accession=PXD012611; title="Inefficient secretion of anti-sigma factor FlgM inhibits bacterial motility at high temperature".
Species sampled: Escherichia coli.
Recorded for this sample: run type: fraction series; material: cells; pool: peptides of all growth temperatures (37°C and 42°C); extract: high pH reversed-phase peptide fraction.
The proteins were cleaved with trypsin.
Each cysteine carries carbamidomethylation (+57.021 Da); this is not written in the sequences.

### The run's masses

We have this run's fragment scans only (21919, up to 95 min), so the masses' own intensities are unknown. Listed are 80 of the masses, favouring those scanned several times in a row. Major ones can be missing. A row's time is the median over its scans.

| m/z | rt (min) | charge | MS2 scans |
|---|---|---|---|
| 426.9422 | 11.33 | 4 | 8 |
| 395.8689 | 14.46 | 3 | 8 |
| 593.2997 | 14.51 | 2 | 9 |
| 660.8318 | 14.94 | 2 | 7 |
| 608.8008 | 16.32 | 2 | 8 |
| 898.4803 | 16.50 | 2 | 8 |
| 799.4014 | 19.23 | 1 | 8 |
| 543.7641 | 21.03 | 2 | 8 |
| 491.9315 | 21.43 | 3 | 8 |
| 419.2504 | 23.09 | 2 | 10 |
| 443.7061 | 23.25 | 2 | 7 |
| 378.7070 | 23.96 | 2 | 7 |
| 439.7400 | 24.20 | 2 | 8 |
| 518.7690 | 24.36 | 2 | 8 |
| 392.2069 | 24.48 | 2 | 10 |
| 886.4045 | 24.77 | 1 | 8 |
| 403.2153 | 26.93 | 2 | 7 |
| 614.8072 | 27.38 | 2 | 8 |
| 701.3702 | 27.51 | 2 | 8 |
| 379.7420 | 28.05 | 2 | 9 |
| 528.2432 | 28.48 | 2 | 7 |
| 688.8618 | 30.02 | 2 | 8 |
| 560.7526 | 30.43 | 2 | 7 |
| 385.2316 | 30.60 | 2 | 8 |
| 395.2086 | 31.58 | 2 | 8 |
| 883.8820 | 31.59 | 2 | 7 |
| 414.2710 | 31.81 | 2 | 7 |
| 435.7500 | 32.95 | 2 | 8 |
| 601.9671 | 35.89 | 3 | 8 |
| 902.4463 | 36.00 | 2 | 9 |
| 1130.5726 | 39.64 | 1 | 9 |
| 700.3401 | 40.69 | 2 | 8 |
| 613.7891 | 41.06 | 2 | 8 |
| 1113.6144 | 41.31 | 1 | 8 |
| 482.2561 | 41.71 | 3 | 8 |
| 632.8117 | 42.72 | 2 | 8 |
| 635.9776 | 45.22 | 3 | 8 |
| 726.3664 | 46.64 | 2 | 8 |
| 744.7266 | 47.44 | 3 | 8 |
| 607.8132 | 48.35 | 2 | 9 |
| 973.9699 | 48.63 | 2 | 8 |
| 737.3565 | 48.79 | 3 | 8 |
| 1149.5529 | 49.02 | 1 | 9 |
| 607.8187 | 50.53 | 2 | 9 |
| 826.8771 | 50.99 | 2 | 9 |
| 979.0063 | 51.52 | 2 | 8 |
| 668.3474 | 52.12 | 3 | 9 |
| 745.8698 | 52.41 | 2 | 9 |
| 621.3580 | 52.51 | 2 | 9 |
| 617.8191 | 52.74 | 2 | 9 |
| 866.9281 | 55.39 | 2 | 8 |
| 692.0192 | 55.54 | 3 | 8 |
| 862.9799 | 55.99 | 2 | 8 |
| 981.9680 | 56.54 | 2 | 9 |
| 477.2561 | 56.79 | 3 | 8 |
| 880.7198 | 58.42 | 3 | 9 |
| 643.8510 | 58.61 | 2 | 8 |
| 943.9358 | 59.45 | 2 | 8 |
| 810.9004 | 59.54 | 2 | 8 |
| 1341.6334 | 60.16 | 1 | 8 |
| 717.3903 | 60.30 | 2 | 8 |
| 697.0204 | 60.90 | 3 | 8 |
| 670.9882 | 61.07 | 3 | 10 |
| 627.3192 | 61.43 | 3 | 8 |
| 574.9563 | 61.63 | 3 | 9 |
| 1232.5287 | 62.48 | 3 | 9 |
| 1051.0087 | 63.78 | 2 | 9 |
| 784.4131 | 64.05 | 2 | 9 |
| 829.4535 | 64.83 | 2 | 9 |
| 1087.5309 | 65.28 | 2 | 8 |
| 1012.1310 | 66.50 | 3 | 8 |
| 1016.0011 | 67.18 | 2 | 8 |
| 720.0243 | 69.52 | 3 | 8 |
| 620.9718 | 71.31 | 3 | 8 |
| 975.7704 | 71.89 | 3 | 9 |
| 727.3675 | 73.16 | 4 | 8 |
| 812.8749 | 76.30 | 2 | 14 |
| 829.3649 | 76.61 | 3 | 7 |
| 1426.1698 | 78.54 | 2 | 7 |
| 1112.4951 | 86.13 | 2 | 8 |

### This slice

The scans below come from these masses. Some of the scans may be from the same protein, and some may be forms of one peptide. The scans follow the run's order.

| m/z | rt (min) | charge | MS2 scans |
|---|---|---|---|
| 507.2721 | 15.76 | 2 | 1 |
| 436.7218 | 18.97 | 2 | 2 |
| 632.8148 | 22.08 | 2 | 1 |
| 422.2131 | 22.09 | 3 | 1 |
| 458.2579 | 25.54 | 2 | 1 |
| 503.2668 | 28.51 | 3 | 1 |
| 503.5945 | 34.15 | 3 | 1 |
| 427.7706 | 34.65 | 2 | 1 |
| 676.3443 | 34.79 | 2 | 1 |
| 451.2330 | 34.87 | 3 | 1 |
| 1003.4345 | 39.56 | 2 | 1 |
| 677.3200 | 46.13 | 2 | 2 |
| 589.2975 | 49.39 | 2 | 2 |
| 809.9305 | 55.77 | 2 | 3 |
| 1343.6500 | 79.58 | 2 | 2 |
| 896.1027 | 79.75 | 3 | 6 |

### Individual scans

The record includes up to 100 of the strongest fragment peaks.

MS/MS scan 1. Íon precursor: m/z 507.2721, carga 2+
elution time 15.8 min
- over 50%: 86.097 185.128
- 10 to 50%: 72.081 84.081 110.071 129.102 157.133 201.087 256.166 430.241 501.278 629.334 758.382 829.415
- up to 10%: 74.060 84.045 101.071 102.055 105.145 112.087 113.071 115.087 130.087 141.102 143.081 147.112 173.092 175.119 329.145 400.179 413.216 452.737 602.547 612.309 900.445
What it could be:
  LAAEQAPTGR	99%
From: Chemotaxis protein CheA (cheA, P07363)
Labelled peaks:
* 175.119 = y1
* 430.241 = y4
* 501.278 = y5
* 629.334 = y6
* 758.382 = y7
* 829.415 = y8
* 900.445 = y9
* 185.128 = b2
* 256.166 = b3
* 413.216 = y4-17
* 612.309 = y6-17
* 157.133 = a2
* 115.087 = int(AA-28)
* 143.081 = int(AA)
* 173.092 = int(AE-28)
* 201.087 = int(AE)
* 329.145 = int(AEQ)
* 400.179 = int(AAEQ)
* 74.060 = immonium T
* 84.045 = immonium E-18
* 86.097 = immonium L/I
* 101.071 = immonium Q
* 102.055 = immonium E
* 112.087 = immonium R-17

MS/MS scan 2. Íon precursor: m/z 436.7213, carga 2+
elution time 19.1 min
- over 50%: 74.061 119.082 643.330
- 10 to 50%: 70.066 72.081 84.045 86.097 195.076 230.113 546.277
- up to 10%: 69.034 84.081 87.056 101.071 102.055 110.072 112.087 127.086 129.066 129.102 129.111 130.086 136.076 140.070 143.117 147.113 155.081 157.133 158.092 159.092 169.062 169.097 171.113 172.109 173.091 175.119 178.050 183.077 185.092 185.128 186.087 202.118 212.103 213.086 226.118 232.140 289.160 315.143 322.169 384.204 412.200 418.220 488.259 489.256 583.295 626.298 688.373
What it could be:
  TQPGAWGR	99%
From: UTP--glucose-1-phosphate uridylyltransferase (galF, P0AAB7)
Labelled peaks:
* 175.119 = y1
* 232.140 = y2
* 418.220 = y3
* 489.256 = y4
* 546.277 = y5
* 643.330 = y6
* 322.169 = y6^2+
* 230.113 = b2
* 158.092 = y1-17
* 626.298 = y6-17
* 212.103 = b2-18
* 213.086 = b2-17
* 74.061 = a1
* 202.118 = a2
* 127.086 = int(PG-28)
* 129.066 = int(GA)
* 155.081 = int(PG)
* 226.118 = int(QP)
* 315.143 = int(GAW)
* 412.200 = int(PGAW)
* 70.066 = immonium P
* 84.045 = immonium Q-17
* 101.071 = immonium Q
* 112.087 = immonium R-17
* 159.092 = immonium W

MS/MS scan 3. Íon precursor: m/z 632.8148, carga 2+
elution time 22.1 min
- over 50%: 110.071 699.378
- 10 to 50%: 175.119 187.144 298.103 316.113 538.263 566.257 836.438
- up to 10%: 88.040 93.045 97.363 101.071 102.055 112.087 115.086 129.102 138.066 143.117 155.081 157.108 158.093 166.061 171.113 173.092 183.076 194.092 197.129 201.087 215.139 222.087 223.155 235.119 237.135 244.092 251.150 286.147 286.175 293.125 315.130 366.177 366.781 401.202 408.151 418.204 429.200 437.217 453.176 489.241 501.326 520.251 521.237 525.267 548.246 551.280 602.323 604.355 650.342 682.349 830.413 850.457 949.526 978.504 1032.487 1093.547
What it could be:
  EADLHPLAGGER	99%
From: Chemotaxis protein CheA (cheA, P07363)
Labelled peaks:
* 175.119 = y1
* 418.204 = y4
* 489.241 = y5
* 602.323 = y6
* 699.378 = y7
* 836.438 = y8
* 949.526 = y9
* 201.087 = b2
* 316.113 = b3
* 429.200 = b4
* 566.257 = b5
* 157.108 = y1-18
* 158.093 = y1-17
* 286.147 = y2-18
* 682.349 = y7-17
* 183.076 = b2-18
* 298.103 = b3-18
* 548.246 = b5-18
* 102.055 = a1
* 173.092 = a2
* 401.202 = a4
* 538.263 = a5
* 223.155 = int(LH-28)
* 235.119 = int(HP)
* 244.092 = int(GGE)
* 251.150 = int(LH)
* 315.130 = int(AGGE)
* 366.177 = int(DLH)
* 437.217 = int(ADLH)
* 525.267 = int(PLAGGE)
* 88.040 = immonium D
* 110.071 = immonium H
* 112.087 = immonium R-17
Looks chimeric with: VADGATVVSTSTR [z=2] - b2 171.113, y5 551.280, y6 650.342, y8 850.457, y11 1093.547

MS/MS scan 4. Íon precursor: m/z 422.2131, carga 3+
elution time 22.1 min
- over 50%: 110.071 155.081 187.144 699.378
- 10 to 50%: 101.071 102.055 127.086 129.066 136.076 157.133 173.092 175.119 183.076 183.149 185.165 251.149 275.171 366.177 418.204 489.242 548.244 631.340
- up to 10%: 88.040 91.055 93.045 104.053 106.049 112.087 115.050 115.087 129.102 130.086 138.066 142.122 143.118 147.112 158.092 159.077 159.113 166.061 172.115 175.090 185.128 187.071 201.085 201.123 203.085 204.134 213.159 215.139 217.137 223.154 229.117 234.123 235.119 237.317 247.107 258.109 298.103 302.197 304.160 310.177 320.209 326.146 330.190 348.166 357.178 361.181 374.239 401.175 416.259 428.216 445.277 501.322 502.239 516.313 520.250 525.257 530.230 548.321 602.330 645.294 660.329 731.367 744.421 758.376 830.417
Same neutral mass as scan 3, at another charge and at about the same time. The peaks in common include scan 3's b2, y1, y4, y5, y6 and y7.
What it could be:
  EADLHPLAGGER	99%
From: Chemotaxis protein CheA (cheA, P07363)
Labelled peaks:
* 175.119 = y1
* 304.160 = y2
* 361.181 = y3
* 418.204 = y4
* 489.242 = y5
* 602.330 = y6
* 699.378 = y7
* 201.085 = b2
* 158.092 = y1-17
* 401.175 = y4-17
* 183.076 = b2-18
* 298.103 = b3-18
* 548.244 = b5-18
* 645.294 = b6-18
* 758.376 = b7-18
* 102.055 = a1
* 173.092 = a2
* 366.177 = int(DLH)
* 88.040 = immonium D
* 110.071 = immonium H
* 112.087 = immonium R-17
Looks chimeric with: VLDAAVAGK [z=2] - y1 147.112, y2 204.134, b2 213.159, y3 275.171, y4 374.239, y5 445.277, y6 516.313, y7 631.340, y8 744.421

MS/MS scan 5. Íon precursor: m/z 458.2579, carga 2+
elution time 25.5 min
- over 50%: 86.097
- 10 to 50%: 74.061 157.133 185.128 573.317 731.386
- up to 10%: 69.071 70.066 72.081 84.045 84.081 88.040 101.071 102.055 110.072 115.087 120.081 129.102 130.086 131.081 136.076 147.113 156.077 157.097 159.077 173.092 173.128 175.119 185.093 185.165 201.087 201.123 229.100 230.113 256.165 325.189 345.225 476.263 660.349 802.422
What it could be:
  LAASPMVAR	99%
From: DNA repair protein RadA (radA, P24554)
Labelled peaks:
* 175.119 = y1
* 345.225 = y3
* 476.263 = y4
* 573.317 = y5
* 660.349 = y6
* 731.386 = y7
* 802.422 = y8
* 185.128 = b2
* 256.165 = b3
* 325.189 = b4-18
* 157.133 = a2
* 131.081 = int(AS-28)
* 157.097 = int(SP-28)
* 159.077 = int(AS)
* 185.093 = int(SP)
* 229.100 = int(PM)
* 230.113 = int(AAS)
* 70.066 = immonium P
* 72.081 = immonium V
* 86.097 = immonium L/I

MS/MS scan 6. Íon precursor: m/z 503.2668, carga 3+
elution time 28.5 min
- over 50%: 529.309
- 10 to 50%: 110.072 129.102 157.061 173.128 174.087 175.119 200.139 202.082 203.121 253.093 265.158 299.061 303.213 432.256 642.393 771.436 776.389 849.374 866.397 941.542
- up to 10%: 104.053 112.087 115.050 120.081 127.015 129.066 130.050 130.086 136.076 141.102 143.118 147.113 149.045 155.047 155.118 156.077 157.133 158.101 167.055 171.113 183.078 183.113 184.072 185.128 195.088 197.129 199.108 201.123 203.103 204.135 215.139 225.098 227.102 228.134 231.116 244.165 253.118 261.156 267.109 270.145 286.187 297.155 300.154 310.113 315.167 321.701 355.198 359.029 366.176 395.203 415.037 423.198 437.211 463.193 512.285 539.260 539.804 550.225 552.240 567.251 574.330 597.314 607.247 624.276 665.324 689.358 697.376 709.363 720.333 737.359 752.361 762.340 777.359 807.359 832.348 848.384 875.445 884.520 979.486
What it could be:
  NSLDHGIELPEKR	99%
From: Chemotaxis protein CheA (cheA, P07363)
Labelled peaks:
* 175.119 = y1
* 303.213 = y2
* 432.256 = y3
* 529.309 = y4
* 265.158 = y4^2+
* 642.393 = y5
* 321.701 = y5^2+
* 771.436 = y6
* 884.520 = y7
* 941.542 = y8
* 539.804 = y9^2+
* 597.314 = y10^2+
* 697.376 = y12^2+
* 202.082 = b2
* 315.167 = b3
* 567.251 = b5
* 624.276 = b6
* 737.359 = b7
* 866.397 = b8
* 979.486 = b9
* 286.187 = y2-17
* 512.285 = y4-17
* 184.072 = b2-18
* 297.155 = b3-18
* 550.225 = b5-17
* 607.247 = b6-17
* 720.333 = b7-17
* 848.384 = b8-18
* 849.374 = b8-17
* 174.087 = a2
* 539.260 = a5
* 709.363 = a7
* 143.118 = int(GI-28)
* 171.113 = int(GI)
* 173.128 = int(SL-28)
* 183.113 = int(SL-18)
* 195.088 = int(HG)
* 199.108 = int(PE-28)
* 201.123 = int(SL)
* 225.098 = int(DH-28)
* 227.102 = int(PE)
* 253.093 = int(DH)
* 300.154 = int(GIE)
* 310.113 = int(DHG)
* 355.198 = int(PEK)
* 366.176 = int(LDH)
* 423.198 = int(LDHG)
* 437.211 = int(HGIE)
* 110.072 = immonium H
* 112.087 = immonium R-17

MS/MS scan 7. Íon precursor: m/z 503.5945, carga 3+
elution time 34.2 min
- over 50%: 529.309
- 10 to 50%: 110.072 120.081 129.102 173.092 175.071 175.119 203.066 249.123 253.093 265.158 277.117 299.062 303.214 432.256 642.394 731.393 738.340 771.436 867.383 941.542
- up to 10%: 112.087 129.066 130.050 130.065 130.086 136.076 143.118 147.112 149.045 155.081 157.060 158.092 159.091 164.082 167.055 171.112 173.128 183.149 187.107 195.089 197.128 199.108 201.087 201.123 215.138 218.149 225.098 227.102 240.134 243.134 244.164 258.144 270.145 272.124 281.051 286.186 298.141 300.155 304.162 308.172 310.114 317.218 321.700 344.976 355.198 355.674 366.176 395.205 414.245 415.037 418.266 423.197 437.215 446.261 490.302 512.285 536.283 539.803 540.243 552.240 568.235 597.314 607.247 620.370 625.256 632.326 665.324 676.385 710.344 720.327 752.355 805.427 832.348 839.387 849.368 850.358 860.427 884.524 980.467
Against scan 6, this peptide measures about 0.98 Da heavier. Recurring here: scan 6's y4^2+, y5, y5^2+, y6, y7, y8, y9^2+ and y10^2+. Shifted by that mass: scan 6's b2 to 203.066, b5 to 568.235, b6 to 625.256, b7 to 738.340, b8 to 867.383.
What it could be:
  N(deam)SLDHGIELPEKR	99%
From: Chemotaxis protein CheA (cheA, P07363)
Labelled peaks:
* 175.119 = y1
* 303.214 = y2
* 432.256 = y3
* 529.309 = y4
* 265.158 = y4^2+
* 642.394 = y5
* 321.700 = y5^2+
* 771.436 = y6
* 884.524 = y7
* 941.542 = y8
* 539.803 = y9^2+
* 597.314 = y10^2+
* 203.066 = b2
* 568.235 = b5
* 625.256 = b6
* 738.340 = b7
* 867.383 = b8
* 980.467 = b9
* 158.092 = y1-17
* 286.186 = y2-17
* 414.245 = y3-18
* 512.285 = y4-17
* 298.141 = b3-18
* 607.247 = b6-18
* 720.327 = b7-18
* 849.368 = b8-18
* 850.358 = b8-17
* 175.071 = a2
* 540.243 = a5
* 710.344 = a7
* 839.387 = a8
* 143.118 = int(GI-28)
* 171.112 = int(GI)
* 173.128 = int(SL-28)
* 195.089 = int(HG)
* 199.108 = int(PE-28)
* 201.123 = int(SL)
* 215.138 = int(IE-28)
* 225.098 = int(DH-28)
* 227.102 = int(PE)
* 240.134 = int(EK-18)
* 243.134 = int(IE)
* 253.093 = int(DH)
* 258.144 = int(EK)
* 300.155 = int(GIE)
* 308.172 = int(HGI)
* 310.114 = int(DHG)
* 355.198 = int(PEK)
* 366.176 = int(LDH)
* 423.197 = int(LDHG)
* 437.215 = int(HGIE)
* 110.072 = immonium H
* 112.087 = immonium R-17

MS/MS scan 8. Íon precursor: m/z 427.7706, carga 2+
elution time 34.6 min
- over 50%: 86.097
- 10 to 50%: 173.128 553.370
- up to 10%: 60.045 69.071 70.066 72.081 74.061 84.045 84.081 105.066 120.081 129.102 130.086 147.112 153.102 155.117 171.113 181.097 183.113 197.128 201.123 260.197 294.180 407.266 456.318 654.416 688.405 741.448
What it could be:
  ISTPPVLK	99%
From: Chemotaxis protein CheA (cheA, P07363)
Labelled peaks:
* 147.112 = y1
* 260.197 = y2
* 456.318 = y4
* 553.370 = y5
* 654.416 = y6
* 741.448 = y7
* 201.123 = b2
* 129.102 = y1-18
* 130.086 = y1-17
* 183.113 = b2-18
* 173.128 = a2
* 197.128 = int(PV)
* 294.180 = int(PPV)
* 407.266 = int(PPVL)
* 60.045 = immonium S
* 70.066 = immonium P
* 72.081 = immonium V
* 74.061 = immonium T
* 84.081 = immonium K-17
* 86.097 = immonium L/I

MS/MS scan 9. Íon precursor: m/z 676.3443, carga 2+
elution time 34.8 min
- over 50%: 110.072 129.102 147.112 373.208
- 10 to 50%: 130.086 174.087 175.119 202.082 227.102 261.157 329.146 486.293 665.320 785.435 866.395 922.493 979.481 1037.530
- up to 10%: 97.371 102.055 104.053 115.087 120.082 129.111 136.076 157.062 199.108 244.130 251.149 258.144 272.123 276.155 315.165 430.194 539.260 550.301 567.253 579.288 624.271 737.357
Against scan 6, this peptide measures about 156.10 Da lighter. Shared peaks include scan 6's b2, b3, b5, b6, b7, b8 and b9. Moved by the same mass: scan 6's y2 to 147.112 (y1 here), y3 to 276.155 (y2 here), y4 to 373.208 (y3 here), y5 to 486.293 (y4 here), y8 to 785.435 (y7 here).
What it could be:
  NSLDHGIELPEK	99%
From: Chemotaxis protein CheA (cheA, P07363)
Labelled peaks:
* 147.112 = y1
* 276.155 = y2
* 373.208 = y3
* 486.293 = y4
* 785.435 = y7
* 922.493 = y8
* 1037.530 = y9
* 202.082 = b2
* 315.165 = b3
* 430.194 = b4
* 567.253 = b5
* 624.271 = b6
* 737.357 = b7
* 866.395 = b8
* 979.481 = b9
* 129.102 = y1-18
* 130.086 = y1-17
* 258.144 = y2-18
* 174.087 = a2
* 539.260 = a5
* 199.108 = int(PE-28)
* 227.102 = int(PE)
* 102.055 = immonium E
* 110.072 = immonium H

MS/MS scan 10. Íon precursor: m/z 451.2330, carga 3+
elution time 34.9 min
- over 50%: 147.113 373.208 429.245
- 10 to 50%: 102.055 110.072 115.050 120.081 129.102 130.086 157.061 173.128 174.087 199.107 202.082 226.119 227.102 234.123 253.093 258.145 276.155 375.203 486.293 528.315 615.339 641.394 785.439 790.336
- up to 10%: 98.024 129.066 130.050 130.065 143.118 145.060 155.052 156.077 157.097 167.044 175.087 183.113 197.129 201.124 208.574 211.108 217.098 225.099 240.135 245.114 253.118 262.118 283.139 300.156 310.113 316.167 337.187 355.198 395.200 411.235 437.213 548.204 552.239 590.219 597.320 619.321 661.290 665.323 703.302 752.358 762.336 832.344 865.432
Same neutral mass as scan 9, in a different charge state and at about the same time. The peaks in common include scan 9's b2, y1, y2, y3, y4 and y7.
What it could be:
  NSLDHGIELPEK	99%
From: Chemotaxis protein CheA (cheA, P07363)
Labelled peaks:
* 147.113 = y1
* 276.155 = y2
* 373.208 = y3
* 486.293 = y4
* 615.339 = y5
* 785.439 = y7
* 619.321 = y11^2+
* 202.082 = b2
* 129.102 = y1-18
* 130.086 = y1-17
* 258.145 = y2-18
* 355.198 = y3-18
* 597.320 = y5-18
* 174.087 = a2
* 173.128 = int(SL-28)
* 183.113 = int(SL-18)
* 199.107 = int(PE-28)
* 201.124 = int(SL)
* 225.099 = int(DH-28)
* 227.102 = int(PE)
* 253.093 = int(DH)
* 300.156 = int(GIE)
* 310.113 = int(DHG)
* 437.213 = int(HGIE)
* 102.055 = immonium E
* 110.072 = immonium H
Looks chimeric with: NFLVPQGK [z=2] - b2 262.118, b3 375.203, y4 429.245, y5 528.315, y6 641.394

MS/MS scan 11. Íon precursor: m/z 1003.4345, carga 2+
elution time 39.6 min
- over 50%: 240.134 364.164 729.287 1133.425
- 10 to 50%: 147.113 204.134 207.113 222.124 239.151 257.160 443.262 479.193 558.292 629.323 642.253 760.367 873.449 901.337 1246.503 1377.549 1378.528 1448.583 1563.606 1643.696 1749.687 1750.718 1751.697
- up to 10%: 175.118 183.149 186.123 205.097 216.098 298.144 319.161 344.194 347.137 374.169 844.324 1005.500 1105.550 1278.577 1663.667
What it could be:
  KQSVDAMLMTGDSYDCGK	99%
From: UTP--glucose-1-phosphate uridylyltransferase (galF, P0AAB7)
Labelled peaks:
* 147.113 = y1
* 204.134 = y2
* 364.164 = y3
* 479.193 = y4
* 642.253 = y5
* 729.287 = y6
* 844.324 = y7
* 901.337 = y8
* 1133.425 = y10
* 1246.503 = y11
* 1377.549 = y12
* 1448.583 = y13
* 1563.606 = y14
* 1749.687 = y16
* 257.160 = b2
* 344.194 = b3
* 443.262 = b4
* 558.292 = b5
* 629.323 = b6
* 760.367 = b7
* 873.449 = b8
* 1105.550 = b10
* 186.123 = y2-18
* 347.137 = y3-17
* 239.151 = b2-18
* 240.134 = b2-17
* 216.098 = int(QS)

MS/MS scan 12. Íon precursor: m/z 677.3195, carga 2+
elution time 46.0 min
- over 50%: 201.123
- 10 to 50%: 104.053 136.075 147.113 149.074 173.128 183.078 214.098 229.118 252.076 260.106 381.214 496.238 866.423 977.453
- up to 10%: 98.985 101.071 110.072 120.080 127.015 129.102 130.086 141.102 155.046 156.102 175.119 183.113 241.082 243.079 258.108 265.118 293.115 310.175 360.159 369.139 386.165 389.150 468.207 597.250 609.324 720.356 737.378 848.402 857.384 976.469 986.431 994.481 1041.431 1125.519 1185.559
What it could be:
  DIMQEQLDAYK	99%
From: Chemotaxis protein CheA (cheA, P07363)
Labelled peaks:
* 147.113 = y1
* 310.175 = y2
* 381.214 = y3
* 496.238 = y4
* 609.324 = y5
* 737.378 = y6
* 866.423 = y7
* 994.481 = y8
* 1125.519 = y9
* 229.118 = b2
* 360.159 = b3
* 129.102 = y1-18
* 130.086 = y1-17
* 720.356 = y6-17
* 848.402 = y7-18
* 976.469 = y8-18
* 977.453 = y8-17
* 201.123 = a2
* 258.108 = int(QE)
* 260.106 = int(MQ)
* 386.165 = int(QEQ)
* 389.150 = int(MQE)
* 101.071 = immonium Q
* 104.053 = immonium M
* 136.075 = immonium Y

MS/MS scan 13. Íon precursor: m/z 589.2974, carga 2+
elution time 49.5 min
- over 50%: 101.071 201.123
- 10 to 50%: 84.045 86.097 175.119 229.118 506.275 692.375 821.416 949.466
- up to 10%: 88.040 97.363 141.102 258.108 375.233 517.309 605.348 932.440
What it could be:
  DLQESVMSIR	99%
From: Chemotaxis protein CheA (cheA, P07363)
Labelled peaks:
* 175.119 = y1
* 375.233 = y3
* 506.275 = y4
* 605.348 = y5
* 692.375 = y6
* 821.416 = y7
* 949.466 = y8
* 229.118 = b2
* 932.440 = y8-17
* 88.040 = a1
* 201.123 = a2
* 258.108 = int(QE)
* 84.045 = immonium E-18
* 86.097 = immonium L/I
* 101.071 = immonium Q

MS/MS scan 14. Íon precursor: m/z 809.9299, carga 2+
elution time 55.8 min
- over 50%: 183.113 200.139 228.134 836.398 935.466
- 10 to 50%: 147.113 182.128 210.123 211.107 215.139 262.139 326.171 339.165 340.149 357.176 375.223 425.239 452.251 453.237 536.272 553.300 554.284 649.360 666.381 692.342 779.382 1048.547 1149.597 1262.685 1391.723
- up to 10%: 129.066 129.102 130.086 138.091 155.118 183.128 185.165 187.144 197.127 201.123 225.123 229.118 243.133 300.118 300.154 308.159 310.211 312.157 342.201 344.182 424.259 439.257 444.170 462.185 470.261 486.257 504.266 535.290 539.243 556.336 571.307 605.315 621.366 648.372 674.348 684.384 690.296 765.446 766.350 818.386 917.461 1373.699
What it could be:
  QVELTLVGSSTELDK	99%
From: Chemotaxis protein CheA (cheA, P07363)
Labelled peaks:
* 147.113 = y1
* 262.139 = y2
* 375.223 = y3
* 504.266 = y4
* 605.315 = y5
* 692.342 = y6
* 779.382 = y7
* 836.398 = y8
* 935.466 = y9
* 1048.547 = y10
* 1149.597 = y11
* 1262.685 = y12
* 1391.723 = y13
* 228.134 = b2
* 357.176 = b3
* 470.261 = b4
* 571.307 = b5
* 129.102 = y1-18
* 130.086 = y1-17
* 486.257 = y4-18
* 818.386 = y8-18
* 917.461 = y9-18
* 210.123 = b2-18
* 211.107 = b2-17
* 339.165 = b3-18
* 340.149 = b3-17
* 452.251 = b4-18
* 453.237 = b4-17
* 553.300 = b5-18
* 554.284 = b5-17
* 666.381 = b6-18
* 765.446 = b7-18
* 200.139 = a2
* 187.144 = int(LT-28)
* 197.127 = int(LT-18)
* 201.123 = int(VE-28)
* 215.139 = int(LT)
* 225.123 = int(EL-18)
* 229.118 = int(VE)
* 243.133 = int(EL)
* 326.171 = int(ELT-18)
* 342.201 = int(VEL)
* 344.182 = int(ELT)

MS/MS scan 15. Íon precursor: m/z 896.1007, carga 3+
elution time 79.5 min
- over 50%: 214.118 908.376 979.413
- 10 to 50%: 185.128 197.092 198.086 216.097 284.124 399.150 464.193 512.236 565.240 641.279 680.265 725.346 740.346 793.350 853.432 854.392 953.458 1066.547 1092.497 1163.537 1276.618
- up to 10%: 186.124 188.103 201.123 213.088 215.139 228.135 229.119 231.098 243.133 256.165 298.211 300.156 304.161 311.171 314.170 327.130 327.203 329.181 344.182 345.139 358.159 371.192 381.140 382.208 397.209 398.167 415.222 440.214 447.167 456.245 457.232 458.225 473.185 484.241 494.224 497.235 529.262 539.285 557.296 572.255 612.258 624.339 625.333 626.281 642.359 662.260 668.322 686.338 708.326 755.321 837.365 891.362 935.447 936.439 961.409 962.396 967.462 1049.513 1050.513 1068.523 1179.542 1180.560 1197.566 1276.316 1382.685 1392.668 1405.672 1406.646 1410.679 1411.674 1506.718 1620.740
What it could be:
  VNPADDIEVINTELALADLDTCER	99%
From: Ribosome-binding ATPase YchF (ychF, P0ABU3)
Labelled peaks:
* 304.161 = y2
* 464.193 = y3
* 565.240 = y4
* 680.265 = y5
* 793.350 = y6
* 908.376 = y7
* 979.413 = y8
* 1092.497 = y9
* 1163.537 = y10
* 1276.618 = y11
* 1405.672 = y12
* 1506.718 = y13
* 1620.740 = y14
* 214.118 = b2
* 311.171 = b3
* 382.208 = b4
* 497.235 = b5
* 612.258 = b6
* 725.346 = b7
* 854.392 = b8
* 953.458 = b9
* 1066.547 = b10
* 1410.679 = b13
* 447.167 = y3-17
* 662.260 = y5-18
* 961.409 = y8-18
* 962.396 = y8-17
* 197.092 = b2-17
* 708.326 = b7-17
* 837.365 = b8-17
* 935.447 = b9-18
* 1049.513 = b10-17
* 1392.668 = b13-18
* 186.124 = a2
* 1382.685 = a13
* 185.128 = int(LA)
* 188.103 = int(NT-28)
* 198.086 = int(NT-18)
* 201.123 = int(DI-28)
* 213.088 = int(TE-18)
* 215.139 = int(IE-28)
* 216.097 = int(NT)
* 228.135 = int(IN)
* 229.119 = int(DI)
* 231.098 = int(TE)
* 243.133 = int(IE)
* 256.165 = int(ALA)
* 284.124 = int(PAD)
* 298.211 = int(LAL)
* 300.156 = int(LAD)
* 314.170 = int(ELA)
* 327.130 = int(NTE-18)
* 327.203 = int(VIN)
* 329.181 = int(INT)
* 344.182 = int(TEL)
* 345.139 = int(NTE)
* 358.159 = int(DIE)
* 371.192 = int(ALAD)
* 398.167 = int(NPAD)
* 399.150 = int(PADD)
* 456.245 = int(EVIN)
* 457.232 = int(DIEV)
* 458.225 = int(INTE)
* 473.185 = int(DDIE)
* 512.236 = int(PADDI)
* 641.279 = int(PADDIE)
* 1411.674 = b13 iso1

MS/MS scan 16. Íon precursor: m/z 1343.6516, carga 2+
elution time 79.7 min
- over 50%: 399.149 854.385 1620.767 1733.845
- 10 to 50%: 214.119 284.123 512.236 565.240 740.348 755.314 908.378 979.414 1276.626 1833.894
The same neutral mass as scan 15, in a different charge state and at about the same time. Recurring here: scan 15's b2, b8, y4, y7, y8, y11 and y14.
What it could be:
  VNPADDIEVINTELALADLDTCER	90%
From: Ribosome-binding ATPase YchF (ychF, P0ABU3)
Labelled peaks:
* 565.240 = y4
* 908.378 = y7
* 979.414 = y8
* 1276.626 = y11
* 1620.767 = y14
* 1733.845 = y15
* 214.119 = b2
* 854.385 = b8
* 284.123 = int(PAD)
* 399.149 = int(PADD)
* 512.236 = int(PADDI)

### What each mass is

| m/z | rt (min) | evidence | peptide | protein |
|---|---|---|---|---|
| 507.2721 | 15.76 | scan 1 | LAAEQAPTGR | cheA |
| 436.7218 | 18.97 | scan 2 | TQPGAWGR | galF |
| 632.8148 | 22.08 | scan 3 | EADLHPLAGGER | cheA |
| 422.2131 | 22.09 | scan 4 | EADLHPLAGGER | cheA |
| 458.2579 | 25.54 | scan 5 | LAASPMVAR | radA |
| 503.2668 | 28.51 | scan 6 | NSLDHGIELPEKR | cheA |
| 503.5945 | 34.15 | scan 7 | N(deam)SLDHGIELPEKR | cheA |
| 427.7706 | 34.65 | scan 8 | ISTPPVLK | cheA |
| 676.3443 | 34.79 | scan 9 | NSLDHGIELPEK | cheA |
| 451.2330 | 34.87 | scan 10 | NSLDHGIELPEK | cheA |
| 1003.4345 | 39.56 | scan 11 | KQSVDAMLMTGDSYDCGK | galF |
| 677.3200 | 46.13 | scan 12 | DIMQEQLDAYK | cheA |
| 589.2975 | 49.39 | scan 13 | DLQESVMSIR | cheA |
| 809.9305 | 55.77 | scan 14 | QVELTLVGSSTELDK | cheA |
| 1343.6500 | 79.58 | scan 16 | VNPADDIEVINTELALADLDTCER | ychF |
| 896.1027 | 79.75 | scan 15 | VNPADDIEVINTELALADLDTCER | ychF |

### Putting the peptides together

- Scans 1, 3, 4, 6, 7, 8, 9, 10, 12, 13 and 14: 8 peptides of Chemotaxis protein CheA (cheA, P07363). These scans cover residues 96-106, 232-249, 316-325, 350-364, 380-392 and 539-550 of its 654 residues.
- Scans 2 and 11: 2 peptides of UTP--glucose-1-phosphate uridylyltransferase (galF, P0AAB7). These scans cover residues 228-235 and 248-265 of its 297 residues.